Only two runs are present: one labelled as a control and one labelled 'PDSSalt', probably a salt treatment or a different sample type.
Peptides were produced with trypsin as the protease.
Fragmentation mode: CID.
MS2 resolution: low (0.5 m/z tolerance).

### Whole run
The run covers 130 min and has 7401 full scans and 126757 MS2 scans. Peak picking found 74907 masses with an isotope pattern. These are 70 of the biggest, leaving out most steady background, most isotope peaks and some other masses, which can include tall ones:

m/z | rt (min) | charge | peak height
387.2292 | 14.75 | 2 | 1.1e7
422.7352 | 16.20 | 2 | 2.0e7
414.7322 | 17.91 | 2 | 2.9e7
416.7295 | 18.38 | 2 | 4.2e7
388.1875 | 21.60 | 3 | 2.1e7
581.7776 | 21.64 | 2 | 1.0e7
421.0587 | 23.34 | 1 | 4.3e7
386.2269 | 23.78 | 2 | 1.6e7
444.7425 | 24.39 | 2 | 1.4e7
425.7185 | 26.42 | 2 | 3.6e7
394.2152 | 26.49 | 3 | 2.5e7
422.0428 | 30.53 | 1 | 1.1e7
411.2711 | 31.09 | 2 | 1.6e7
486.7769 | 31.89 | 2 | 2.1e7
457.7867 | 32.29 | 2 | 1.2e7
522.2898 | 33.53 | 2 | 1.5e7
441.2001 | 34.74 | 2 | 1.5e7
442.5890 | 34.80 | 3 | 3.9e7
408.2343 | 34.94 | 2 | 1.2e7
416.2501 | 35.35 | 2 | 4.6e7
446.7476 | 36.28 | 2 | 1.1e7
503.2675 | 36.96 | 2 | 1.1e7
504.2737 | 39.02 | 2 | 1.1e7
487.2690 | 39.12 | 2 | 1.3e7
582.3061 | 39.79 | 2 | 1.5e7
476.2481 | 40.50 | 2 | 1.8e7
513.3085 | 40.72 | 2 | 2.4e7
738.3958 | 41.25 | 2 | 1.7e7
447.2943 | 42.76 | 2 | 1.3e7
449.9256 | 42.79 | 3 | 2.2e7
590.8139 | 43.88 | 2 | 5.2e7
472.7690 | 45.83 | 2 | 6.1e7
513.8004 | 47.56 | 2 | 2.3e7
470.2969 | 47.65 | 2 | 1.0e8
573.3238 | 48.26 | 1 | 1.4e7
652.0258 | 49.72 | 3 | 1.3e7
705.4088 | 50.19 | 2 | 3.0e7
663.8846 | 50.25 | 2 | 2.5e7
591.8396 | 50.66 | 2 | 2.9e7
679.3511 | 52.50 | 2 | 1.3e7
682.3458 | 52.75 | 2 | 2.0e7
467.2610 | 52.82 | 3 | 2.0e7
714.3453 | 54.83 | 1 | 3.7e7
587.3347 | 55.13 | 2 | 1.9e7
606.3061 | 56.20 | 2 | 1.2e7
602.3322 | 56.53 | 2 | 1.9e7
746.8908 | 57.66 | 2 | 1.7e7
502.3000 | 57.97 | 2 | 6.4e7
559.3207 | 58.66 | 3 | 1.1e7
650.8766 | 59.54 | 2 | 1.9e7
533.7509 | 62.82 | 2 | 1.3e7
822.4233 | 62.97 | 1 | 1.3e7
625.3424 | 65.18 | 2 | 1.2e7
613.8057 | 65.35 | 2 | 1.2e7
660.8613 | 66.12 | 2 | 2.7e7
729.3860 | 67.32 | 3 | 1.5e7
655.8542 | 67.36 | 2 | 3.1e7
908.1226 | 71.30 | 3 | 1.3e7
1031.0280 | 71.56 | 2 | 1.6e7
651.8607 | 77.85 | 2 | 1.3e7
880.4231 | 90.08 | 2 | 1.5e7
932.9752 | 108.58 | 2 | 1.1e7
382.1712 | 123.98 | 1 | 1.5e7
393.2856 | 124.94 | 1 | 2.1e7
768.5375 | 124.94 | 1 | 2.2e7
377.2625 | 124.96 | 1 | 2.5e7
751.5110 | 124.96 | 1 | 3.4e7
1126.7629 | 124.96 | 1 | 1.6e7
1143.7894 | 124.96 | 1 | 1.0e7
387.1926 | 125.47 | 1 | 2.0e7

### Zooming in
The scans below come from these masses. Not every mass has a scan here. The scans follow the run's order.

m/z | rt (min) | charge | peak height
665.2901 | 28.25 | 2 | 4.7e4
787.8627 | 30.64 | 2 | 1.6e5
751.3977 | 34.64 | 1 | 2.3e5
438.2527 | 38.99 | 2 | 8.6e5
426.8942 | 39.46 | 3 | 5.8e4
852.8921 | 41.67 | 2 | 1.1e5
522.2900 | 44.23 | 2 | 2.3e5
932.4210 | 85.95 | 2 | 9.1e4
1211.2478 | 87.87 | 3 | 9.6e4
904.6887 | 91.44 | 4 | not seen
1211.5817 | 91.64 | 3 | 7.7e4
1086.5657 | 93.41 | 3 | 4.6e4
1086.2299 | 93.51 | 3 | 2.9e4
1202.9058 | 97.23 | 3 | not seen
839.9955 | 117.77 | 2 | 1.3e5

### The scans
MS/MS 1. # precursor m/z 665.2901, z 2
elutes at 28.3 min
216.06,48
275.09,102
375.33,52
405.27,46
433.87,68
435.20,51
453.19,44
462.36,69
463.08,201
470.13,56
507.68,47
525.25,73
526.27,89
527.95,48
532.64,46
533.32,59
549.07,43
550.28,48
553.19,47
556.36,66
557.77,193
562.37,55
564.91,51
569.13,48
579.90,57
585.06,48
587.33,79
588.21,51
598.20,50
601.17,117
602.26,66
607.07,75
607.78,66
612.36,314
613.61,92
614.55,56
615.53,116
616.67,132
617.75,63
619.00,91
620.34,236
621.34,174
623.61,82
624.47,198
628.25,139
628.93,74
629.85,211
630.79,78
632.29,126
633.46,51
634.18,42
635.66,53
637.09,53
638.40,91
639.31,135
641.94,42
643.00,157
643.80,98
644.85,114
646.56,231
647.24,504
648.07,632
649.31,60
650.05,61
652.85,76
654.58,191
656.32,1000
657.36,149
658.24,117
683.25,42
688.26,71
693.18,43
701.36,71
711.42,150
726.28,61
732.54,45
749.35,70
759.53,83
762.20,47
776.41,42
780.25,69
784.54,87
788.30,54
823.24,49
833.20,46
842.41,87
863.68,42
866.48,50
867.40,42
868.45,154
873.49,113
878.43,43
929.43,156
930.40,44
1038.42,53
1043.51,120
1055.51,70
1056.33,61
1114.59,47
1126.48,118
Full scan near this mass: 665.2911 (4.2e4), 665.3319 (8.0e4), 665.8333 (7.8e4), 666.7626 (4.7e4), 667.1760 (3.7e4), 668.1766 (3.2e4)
Marked peaks:
mz,ion
462.36,y4
533.32,y5
620.34,y6
749.35,y7
878.43,y8
1038.42,y9
601.17,y10 2+
868.45,b7
275.09,b2-NH3
435.20,b3-NH3
693.18,b5-NH3
780.25,b6-NH3
553.19,a4
656.32,precursor-H2O 2+
Call: QYC[Carbamidomethyl]EESASLSR
Match confidence: near certain

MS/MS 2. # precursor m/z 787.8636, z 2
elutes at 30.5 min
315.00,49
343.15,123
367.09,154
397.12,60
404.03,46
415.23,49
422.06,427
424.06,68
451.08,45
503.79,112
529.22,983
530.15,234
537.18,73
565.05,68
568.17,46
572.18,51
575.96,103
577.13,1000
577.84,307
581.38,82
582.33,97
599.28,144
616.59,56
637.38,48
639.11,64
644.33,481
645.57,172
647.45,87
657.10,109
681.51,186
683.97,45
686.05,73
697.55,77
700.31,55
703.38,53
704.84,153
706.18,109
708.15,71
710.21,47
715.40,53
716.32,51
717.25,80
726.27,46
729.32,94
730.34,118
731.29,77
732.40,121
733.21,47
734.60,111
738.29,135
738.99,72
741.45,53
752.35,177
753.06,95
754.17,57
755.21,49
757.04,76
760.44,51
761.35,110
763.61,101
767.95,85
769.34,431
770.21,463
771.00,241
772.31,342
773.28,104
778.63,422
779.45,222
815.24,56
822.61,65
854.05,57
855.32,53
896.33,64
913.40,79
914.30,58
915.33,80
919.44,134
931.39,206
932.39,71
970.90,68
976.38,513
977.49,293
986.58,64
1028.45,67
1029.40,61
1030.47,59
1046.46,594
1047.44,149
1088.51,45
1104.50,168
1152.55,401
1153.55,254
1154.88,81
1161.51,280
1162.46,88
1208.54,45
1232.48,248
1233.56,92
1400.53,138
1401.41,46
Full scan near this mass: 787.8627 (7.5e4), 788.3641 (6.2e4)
Marked peaks:
mz,ion
529.22,y4
644.33,y5
772.31,y6
919.44,y7
976.38,y8
1104.50,y9
1161.51,y10
1232.48,y11
681.51,y12 2+
738.29,y13 2+
343.15,b3
599.28,b6
931.39,b9
1046.46,b10
1400.53,b13
415.23,y3-NH3
729.32,y13-H2O 2+
397.12,b4-NH3
582.33,b6-NH3
913.40,b9-H2O
1028.45,b10-H2O
581.38,y10 2+ or b6-H2O
778.63,precursor-H2O 2+
530.15,y4 13C
773.28,y6 13C
932.39,b9 13C
977.49,y8 13C
1047.44,b10 13C
1162.46,y10 13C
1233.56,y11 13C
1401.41,b13 13C
Call: VNEAGQGFQDPQER
Match confidence: near certain

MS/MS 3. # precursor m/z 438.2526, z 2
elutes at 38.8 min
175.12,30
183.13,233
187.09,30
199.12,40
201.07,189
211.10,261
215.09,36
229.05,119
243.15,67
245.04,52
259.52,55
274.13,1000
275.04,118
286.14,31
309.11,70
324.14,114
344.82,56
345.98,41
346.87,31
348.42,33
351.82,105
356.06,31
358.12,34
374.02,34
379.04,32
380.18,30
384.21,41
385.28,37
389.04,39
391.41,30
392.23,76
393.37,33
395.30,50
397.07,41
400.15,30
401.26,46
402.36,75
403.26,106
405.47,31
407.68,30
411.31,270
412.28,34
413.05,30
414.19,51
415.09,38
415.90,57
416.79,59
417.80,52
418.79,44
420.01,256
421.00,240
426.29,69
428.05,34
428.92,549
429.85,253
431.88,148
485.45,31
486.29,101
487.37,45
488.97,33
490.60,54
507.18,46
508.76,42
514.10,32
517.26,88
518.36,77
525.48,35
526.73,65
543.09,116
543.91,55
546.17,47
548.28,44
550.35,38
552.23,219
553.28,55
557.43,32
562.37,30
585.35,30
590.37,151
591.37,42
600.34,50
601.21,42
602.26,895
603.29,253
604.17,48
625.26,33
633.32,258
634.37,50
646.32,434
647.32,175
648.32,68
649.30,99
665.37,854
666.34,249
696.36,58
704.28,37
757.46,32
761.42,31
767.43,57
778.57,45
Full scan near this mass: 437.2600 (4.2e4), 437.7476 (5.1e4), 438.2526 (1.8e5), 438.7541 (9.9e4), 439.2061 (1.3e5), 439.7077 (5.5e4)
Marked peaks: -
Call: none found

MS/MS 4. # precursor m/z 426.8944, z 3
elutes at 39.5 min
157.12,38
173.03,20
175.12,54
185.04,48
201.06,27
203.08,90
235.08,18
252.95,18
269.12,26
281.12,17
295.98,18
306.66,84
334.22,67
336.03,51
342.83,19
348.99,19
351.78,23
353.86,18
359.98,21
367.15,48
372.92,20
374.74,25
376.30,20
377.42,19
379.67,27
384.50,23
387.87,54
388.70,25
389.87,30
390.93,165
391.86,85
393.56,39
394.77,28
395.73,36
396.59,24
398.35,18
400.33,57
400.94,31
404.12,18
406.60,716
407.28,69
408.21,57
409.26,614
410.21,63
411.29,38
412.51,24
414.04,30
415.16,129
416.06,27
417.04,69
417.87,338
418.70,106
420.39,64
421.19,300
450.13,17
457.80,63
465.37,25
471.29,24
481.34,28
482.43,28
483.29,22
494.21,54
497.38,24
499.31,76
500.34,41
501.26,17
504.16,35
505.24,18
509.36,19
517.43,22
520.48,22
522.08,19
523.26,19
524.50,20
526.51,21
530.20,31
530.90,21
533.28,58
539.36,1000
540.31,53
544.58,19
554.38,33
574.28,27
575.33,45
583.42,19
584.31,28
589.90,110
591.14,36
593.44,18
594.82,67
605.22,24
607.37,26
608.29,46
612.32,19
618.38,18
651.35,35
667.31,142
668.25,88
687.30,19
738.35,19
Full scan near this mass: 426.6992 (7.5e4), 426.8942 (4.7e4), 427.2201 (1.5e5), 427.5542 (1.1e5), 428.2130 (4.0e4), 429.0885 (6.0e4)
Marked peaks:
mz,ion
504.16,y4
667.31,y5
390.93,y6 2+
201.06,b2
400.33,b5
499.31,b6
306.66,b7 2+
421.19,precursor-H2O 3+
Call: SLGAAVIYNNEK
Match confidence: very likely

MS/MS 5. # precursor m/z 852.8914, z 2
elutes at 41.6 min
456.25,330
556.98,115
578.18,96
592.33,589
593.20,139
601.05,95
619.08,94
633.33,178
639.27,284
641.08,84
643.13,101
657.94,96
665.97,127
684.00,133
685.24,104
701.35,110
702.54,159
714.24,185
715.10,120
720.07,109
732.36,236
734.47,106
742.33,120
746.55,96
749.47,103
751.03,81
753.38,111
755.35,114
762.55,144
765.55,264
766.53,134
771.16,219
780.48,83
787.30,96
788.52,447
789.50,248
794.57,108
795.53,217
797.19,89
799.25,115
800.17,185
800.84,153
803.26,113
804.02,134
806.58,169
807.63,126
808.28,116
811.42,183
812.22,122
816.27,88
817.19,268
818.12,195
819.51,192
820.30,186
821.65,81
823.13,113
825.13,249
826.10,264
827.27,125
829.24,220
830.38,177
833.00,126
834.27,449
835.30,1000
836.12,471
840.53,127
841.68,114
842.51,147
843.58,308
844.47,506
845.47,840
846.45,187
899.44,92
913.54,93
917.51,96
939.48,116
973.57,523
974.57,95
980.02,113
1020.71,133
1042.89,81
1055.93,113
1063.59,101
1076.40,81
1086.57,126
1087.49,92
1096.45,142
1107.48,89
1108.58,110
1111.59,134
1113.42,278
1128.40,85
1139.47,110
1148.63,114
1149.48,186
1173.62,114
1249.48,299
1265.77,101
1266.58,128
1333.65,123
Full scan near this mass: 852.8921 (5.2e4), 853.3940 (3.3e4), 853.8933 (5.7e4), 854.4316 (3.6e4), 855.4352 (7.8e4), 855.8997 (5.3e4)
Marked peaks:
mz,ion
592.33,y5
788.52,y7
845.47,y8
973.57,y9
1086.57,y10
1173.62,y11
1333.65,y12
732.36,b8
917.51,b10
899.44,b10-H2O
843.58,precursor-H2O 2+
593.20,y5 13C
789.50,y7 13C
846.45,y8 13C
974.57,y9 13C
1087.49,y10 13C
Call: AGAGDC[Carbamidomethyl]SLQGPVGC[Carbamidomethyl]SIR
Match confidence: near certain

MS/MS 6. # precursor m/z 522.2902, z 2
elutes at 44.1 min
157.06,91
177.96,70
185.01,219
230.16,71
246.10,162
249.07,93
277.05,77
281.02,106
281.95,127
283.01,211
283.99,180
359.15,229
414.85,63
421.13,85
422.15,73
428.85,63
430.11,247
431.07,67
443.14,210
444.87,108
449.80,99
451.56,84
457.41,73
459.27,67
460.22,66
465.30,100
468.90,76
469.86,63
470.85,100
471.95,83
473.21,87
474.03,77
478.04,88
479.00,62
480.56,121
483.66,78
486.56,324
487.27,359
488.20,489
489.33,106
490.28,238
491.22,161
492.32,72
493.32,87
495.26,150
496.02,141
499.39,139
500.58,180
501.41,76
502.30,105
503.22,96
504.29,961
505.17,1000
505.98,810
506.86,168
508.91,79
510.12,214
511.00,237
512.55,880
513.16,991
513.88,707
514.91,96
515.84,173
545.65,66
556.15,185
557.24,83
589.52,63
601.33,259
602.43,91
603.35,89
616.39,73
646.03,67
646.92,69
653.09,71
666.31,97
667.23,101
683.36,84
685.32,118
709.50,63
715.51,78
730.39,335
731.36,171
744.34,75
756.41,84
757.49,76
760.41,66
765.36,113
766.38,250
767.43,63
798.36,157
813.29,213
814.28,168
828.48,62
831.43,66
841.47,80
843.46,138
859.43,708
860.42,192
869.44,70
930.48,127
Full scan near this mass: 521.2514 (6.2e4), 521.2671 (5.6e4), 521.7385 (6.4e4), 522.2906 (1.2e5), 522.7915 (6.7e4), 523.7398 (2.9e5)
Marked peaks:
mz,ion
246.10,y2
359.15,y3
488.20,y4
601.33,y5
730.39,y6
859.43,y7
930.48,y8
185.01,b2
443.14,b4
556.15,b5
685.32,b6
798.36,b7
869.44,b8
667.23,b6-H2O
157.06,a2 or y1-H2O
513.16,precursor-H2O 2+
489.33,y4 13C
557.24,b5 13C
602.43,y5 13C
731.36,y6 13C
860.42,y7 13C
Call: LAEELELAR
Match confidence: near certain

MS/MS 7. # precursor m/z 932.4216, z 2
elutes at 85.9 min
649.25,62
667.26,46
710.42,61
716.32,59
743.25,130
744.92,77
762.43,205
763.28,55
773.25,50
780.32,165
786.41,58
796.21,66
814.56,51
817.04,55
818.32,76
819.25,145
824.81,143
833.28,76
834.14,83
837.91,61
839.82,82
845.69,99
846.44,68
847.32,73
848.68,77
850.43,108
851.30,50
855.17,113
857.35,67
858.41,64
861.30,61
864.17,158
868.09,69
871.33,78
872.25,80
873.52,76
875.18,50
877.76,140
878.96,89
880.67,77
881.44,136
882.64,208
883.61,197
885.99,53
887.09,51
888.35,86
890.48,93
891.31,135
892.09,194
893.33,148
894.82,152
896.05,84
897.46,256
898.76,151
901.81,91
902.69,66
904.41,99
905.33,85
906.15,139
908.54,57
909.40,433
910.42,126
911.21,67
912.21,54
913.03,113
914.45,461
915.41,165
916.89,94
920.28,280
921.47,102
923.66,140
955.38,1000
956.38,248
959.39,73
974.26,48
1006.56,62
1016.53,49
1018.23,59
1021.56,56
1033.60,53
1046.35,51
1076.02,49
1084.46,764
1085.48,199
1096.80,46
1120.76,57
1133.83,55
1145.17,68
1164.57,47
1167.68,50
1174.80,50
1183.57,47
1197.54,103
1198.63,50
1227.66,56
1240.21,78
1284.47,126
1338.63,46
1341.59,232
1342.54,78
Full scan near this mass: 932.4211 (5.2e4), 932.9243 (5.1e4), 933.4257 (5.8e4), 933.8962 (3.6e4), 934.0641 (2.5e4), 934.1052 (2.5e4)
Marked peaks:
mz,ion
743.25,y6
955.38,y8
1084.46,y9
1197.54,y10
1284.47,y11
1341.59,y12
667.26,b6
780.32,b7
909.40,b8
1006.56,b9
1338.63,b12
649.25,b6-H2O
762.43,b7-H2O
891.31,b8-H2O
881.44,a8
923.66,precursor-H2O 2+
763.28,b7-H2O 13C
910.42,b8 13C
956.38,y8 13C
1085.48,y9 13C
1198.63,y10 13C
1342.54,y12 13C
Call: LDFFGSIEPDGC[Carbamidomethyl]FFGR
Match confidence: near certain

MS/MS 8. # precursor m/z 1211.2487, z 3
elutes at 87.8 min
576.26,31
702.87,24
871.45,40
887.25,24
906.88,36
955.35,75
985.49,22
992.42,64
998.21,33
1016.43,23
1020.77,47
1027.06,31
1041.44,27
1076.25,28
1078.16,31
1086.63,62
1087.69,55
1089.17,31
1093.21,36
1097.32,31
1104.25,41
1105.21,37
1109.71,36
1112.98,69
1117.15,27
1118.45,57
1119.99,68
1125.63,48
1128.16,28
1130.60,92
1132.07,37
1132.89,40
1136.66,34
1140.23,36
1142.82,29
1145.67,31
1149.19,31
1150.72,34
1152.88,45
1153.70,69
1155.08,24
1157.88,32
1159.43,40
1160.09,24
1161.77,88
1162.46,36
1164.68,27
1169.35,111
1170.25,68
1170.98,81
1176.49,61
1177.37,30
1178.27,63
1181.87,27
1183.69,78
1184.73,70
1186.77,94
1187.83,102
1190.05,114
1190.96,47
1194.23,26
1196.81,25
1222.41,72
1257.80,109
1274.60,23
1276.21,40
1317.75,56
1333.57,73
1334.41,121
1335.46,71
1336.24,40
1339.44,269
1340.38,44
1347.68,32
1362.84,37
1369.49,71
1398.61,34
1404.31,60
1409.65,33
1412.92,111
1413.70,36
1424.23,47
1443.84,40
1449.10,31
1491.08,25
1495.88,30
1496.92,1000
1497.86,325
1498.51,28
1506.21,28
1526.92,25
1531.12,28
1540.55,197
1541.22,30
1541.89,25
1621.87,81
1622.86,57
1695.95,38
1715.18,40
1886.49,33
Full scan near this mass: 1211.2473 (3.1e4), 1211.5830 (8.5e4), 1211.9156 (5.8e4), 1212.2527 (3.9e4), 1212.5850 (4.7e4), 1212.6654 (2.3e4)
Marked peaks:
mz,ion
1086.63,y10
1186.77,y23 2+
1257.80,y25 2+
1412.92,y27 2+
1496.92,y29 2+
1540.55,y30 2+
1621.87,y31 2+
1130.60,y32 3+
1118.45,b9
1424.23,b27 2+
1339.44,y26 2+ or b25 2+
Call: IEM[Oxidation]YSPAFYAAC[Carbamidomethyl]TAGGIASC[Carbamidomethyl]GLTHMAVTPLDLVK
Match confidence: very likely

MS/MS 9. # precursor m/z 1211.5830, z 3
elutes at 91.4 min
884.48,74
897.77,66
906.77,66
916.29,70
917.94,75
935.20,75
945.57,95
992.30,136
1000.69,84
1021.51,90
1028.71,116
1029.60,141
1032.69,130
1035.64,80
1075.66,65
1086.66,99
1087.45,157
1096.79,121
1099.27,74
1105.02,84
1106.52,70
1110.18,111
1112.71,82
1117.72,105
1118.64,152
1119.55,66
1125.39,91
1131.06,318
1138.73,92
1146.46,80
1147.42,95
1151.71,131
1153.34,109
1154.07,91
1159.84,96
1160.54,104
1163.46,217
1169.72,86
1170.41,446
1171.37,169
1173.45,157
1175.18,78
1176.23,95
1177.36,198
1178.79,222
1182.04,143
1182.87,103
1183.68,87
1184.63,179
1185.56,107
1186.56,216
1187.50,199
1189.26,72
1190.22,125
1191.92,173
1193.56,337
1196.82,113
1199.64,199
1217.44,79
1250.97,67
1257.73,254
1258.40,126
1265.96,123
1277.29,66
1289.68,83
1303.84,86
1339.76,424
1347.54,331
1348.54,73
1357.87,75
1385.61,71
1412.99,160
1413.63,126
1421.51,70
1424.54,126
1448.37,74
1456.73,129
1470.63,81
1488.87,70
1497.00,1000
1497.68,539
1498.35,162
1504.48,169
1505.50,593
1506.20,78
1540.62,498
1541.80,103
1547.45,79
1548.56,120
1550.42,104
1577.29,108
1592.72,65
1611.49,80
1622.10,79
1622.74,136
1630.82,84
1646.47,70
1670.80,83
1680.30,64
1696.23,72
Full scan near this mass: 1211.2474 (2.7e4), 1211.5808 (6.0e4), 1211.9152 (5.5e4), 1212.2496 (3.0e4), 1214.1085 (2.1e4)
Marked peaks:
mz,ion
884.48,y8
1086.66,y10
1106.52,y22 2+
1186.56,y23 2+
1257.73,y25 2+
1412.99,y27 2+
1448.37,y28 2+
1497.00,y29 2+
1540.62,y30 2+
1592.72,b14
Call: IEM[Oxidation]YSPAFYAAC[Carbamidomethyl]TAGGIASC[Carbamidomethyl]GLTHMAVTPLDLVK as its M+1 isotope
Match confidence: long shot

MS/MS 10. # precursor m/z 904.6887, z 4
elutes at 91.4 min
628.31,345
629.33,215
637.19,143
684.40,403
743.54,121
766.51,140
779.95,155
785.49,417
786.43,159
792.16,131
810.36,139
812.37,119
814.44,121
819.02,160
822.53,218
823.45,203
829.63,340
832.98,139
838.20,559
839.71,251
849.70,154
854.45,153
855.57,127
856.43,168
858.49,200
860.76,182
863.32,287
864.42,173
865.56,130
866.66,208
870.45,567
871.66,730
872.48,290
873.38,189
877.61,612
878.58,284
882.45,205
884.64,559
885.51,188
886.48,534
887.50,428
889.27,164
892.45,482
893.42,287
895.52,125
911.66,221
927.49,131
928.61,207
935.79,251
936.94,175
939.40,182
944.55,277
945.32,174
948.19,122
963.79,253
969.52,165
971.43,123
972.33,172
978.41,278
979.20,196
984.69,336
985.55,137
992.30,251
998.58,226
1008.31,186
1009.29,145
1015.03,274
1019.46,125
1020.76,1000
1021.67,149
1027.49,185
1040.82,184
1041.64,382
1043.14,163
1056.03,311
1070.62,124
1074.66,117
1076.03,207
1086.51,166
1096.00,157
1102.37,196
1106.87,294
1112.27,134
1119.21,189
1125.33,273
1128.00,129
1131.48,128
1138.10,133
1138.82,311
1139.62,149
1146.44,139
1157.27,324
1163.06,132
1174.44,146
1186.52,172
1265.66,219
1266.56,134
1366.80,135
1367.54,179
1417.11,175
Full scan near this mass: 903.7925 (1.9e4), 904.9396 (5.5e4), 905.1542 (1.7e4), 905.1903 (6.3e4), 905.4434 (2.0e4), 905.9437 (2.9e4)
Marked peaks:
mz,ion
684.40,y6
785.49,y7
884.64,y8
1086.51,y10
871.66,y16 2+
963.79,y18 2+
1020.76,y20 2+
1056.03,y21 2+
1106.87,y22 2+
939.40,b8
1102.37,b9
1265.66,b24 2+
1366.80,b26 2+
786.43,y7 13C
885.51,y8 13C
Call: IEMYSPAFYAAC[Carbamidomethyl]TAGGIASC[Carbamidomethyl]GLTHMAVTPLDLVK
Match confidence: near certain

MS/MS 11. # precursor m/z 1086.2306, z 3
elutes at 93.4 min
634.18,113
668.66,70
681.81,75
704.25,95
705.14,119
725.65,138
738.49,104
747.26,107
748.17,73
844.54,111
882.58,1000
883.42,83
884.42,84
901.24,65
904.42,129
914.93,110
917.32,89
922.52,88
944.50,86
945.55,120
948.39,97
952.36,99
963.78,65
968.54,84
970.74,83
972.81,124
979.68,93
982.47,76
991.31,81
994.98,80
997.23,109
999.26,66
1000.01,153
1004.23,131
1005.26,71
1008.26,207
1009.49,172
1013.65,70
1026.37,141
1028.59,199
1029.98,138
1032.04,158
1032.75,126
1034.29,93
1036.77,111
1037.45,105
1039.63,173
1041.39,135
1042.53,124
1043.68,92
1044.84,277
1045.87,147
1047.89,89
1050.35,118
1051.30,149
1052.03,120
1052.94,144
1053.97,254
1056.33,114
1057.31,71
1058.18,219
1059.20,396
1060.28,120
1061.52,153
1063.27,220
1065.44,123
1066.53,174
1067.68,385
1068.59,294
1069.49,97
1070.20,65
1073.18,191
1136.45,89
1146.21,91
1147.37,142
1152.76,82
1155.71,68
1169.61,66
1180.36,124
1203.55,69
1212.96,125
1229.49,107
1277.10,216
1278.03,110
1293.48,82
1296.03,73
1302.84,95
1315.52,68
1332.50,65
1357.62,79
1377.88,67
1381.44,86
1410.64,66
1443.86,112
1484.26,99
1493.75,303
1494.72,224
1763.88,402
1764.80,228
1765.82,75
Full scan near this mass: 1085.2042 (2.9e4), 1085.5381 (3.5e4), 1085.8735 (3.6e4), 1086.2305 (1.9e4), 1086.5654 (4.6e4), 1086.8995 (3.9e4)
Marked peaks:
mz,ion
704.25,y7
904.42,y9
1067.68,y10
1763.88,y16
882.58,y16 2+
1152.76,b11
1493.75,b14
844.54,b16 2+
901.24,b17 2+
982.47,b18 2+
1212.96,b22 2+
1068.59,y10 13C
1494.72,b14 13C
1764.80,y16 13C
Call: LGHGVYTPLDVDLLPPLYLIYAENPSDSGK
Match confidence: very likely

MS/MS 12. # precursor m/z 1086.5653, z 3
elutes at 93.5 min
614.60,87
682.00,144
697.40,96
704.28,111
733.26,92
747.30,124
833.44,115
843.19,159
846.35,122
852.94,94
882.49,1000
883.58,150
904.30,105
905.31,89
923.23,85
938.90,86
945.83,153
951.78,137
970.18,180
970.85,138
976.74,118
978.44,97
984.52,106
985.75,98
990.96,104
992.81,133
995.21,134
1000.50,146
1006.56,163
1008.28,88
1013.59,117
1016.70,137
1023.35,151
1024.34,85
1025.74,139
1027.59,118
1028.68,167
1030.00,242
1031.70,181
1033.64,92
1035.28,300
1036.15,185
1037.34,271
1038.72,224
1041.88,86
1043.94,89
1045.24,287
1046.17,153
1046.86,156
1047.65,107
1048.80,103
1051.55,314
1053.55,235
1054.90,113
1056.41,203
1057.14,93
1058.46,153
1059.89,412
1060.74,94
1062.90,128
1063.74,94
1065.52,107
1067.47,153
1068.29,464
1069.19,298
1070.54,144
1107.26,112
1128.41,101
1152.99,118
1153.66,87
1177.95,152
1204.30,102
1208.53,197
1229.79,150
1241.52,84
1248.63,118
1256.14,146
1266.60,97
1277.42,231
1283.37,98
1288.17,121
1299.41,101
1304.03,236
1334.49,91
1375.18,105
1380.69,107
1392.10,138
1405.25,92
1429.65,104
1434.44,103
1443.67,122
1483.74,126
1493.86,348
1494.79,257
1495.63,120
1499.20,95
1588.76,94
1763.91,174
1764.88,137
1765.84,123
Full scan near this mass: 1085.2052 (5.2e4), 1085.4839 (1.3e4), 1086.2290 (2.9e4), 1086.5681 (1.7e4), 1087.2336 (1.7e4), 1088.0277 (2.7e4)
Marked peaks:
mz,ion
704.28,y7
833.44,y8
904.30,y9
1067.47,y10
1763.91,y16
882.49,y16 2+
1053.55,b10
1380.69,b13
1493.86,b14
1277.42,b23 2+
1334.49,b24 2+
1483.74,b27 2+
1494.79,b14 13C
1764.88,y16 13C
Call: LGHGVYTPLDVDLLPPLYLIYAENPSDSGK as its M+1 isotope
Match confidence: very likely

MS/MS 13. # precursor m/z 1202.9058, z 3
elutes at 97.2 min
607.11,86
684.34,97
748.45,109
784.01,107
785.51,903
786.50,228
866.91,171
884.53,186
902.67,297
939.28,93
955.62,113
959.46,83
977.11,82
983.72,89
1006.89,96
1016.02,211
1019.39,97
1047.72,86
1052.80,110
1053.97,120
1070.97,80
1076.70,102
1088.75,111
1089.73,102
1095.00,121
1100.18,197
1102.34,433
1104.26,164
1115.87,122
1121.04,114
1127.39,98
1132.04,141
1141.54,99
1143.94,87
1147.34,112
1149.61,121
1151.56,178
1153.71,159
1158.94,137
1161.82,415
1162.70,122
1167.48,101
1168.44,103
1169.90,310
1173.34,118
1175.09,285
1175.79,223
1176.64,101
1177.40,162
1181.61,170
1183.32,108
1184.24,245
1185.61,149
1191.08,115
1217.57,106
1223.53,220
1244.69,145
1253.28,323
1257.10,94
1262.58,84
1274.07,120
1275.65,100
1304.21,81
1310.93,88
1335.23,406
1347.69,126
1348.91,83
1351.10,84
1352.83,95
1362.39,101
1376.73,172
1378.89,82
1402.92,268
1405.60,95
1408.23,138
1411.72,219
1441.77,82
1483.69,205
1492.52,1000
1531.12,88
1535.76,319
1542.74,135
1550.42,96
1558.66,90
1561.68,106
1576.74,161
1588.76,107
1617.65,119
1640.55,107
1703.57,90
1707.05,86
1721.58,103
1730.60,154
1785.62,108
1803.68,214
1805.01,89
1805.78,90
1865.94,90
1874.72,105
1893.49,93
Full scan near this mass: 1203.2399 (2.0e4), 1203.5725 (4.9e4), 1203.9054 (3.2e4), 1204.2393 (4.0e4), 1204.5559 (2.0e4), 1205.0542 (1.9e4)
Against scan 10, this peptide measures about 9.03 Da lighter. Shared peaks include that scan's b8, b9, y6, y7 and y8. Moved by the same mass, divided by the ion's charge: that scan's y20 2+ to 1016.02.
Marked peaks:
mz,ion
684.34,y6
785.51,y7
884.53,y8
955.62,y9
1223.53,y11
1016.02,y20 2+
1217.57,y24 2+
1253.28,y25 2+
1408.23,y27 2+
1492.52,y29 2+
1535.76,y30 2+
939.28,b8
1102.34,b9
1173.34,b10
1576.74,b14
1874.72,b18
1411.72,b27 2+
1730.60,b33 2+
902.67,y17 2+ or b17 2+
1803.68,b17 or y17
786.50,y7 13C
Call: IEMYSPAFYAAC[Carbamidomethyl]TAGGIASC[Trioxidation]GLTHMAVTPLDLVK
Match confidence: likely

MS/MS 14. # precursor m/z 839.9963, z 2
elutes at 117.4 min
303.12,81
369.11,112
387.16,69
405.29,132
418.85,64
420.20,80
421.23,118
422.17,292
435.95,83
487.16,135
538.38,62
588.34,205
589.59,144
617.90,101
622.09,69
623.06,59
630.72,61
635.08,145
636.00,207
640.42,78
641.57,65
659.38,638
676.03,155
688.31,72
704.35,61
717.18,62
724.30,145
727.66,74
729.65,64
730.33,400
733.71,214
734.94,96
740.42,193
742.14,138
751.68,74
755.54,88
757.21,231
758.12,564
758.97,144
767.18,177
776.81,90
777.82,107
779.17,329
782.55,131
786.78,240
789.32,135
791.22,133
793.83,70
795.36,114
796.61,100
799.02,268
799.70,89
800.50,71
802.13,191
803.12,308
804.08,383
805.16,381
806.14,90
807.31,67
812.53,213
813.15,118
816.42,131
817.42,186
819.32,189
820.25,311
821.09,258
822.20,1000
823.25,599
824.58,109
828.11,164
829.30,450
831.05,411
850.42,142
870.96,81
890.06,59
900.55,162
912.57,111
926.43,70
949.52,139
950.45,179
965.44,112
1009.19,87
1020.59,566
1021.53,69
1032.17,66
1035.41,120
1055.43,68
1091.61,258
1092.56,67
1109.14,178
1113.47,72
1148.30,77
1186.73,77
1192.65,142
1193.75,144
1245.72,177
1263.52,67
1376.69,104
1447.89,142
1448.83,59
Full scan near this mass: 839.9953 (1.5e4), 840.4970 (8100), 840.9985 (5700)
Marked peaks:
mz,ion
303.12,y3
487.16,y5
588.34,y6
659.38,y7
730.33,y8
829.30,y9
900.55,y10
538.38,b5
850.42,b9
949.52,b10
1020.59,b11
1091.61,b12
1192.65,b13
1376.69,b15
1447.89,b16
1245.72,b14-H2O
831.05,precursor-H2O 2+
1021.53,b11 13C
1092.56,b12 13C
1448.83,b16 13C
Call: [Acetyl]-ATPLIAGLAVAATALAGR
Match confidence: near certain

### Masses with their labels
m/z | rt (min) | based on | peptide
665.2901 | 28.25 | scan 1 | QYC[Carbamidomethyl]EESASLSR
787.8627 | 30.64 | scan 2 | VNEAGQGFQDPQER
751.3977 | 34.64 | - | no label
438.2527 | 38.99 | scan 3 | no label
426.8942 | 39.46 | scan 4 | SLGAAVIYNNEK
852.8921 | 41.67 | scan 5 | AGAGDC[Carbamidomethyl]SLQGPVGC[Carbamidomethyl]SIR
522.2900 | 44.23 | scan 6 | LAEELELAR
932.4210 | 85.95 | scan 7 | LDFFGSIEPDGC[Carbamidomethyl]FFGR
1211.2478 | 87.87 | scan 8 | IEM[Oxidation]YSPAFYAAC[Carbamidomethyl]TAGGIASC[Carbamidomethyl]GLTHMAVTPLDLVK
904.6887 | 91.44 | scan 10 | IEMYSPAFYAAC[Carbamidomethyl]TAGGIASC[Carbamidomethyl]GLTHMAVTPLDLVK
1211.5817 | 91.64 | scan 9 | IEM[Oxidation]YSPAFYAAC[Carbamidomethyl]TAGGIASC[Carbamidomethyl]GLTHMAVTPLDLVK as its M+1 isotope (only a guess)
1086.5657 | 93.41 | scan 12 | LGHGVYTPLDVDLLPPLYLIYAENPSDSGK as its M+1 isotope
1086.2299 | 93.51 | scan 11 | LGHGVYTPLDVDLLPPLYLIYAENPSDSGK
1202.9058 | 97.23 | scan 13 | IEMYSPAFYAAC[Carbamidomethyl]TAGGIASC[Trioxidation]GLTHMAVTPLDLVK (uncertain)
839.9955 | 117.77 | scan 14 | [Acetyl]-ATPLIAGLAVAATALAGR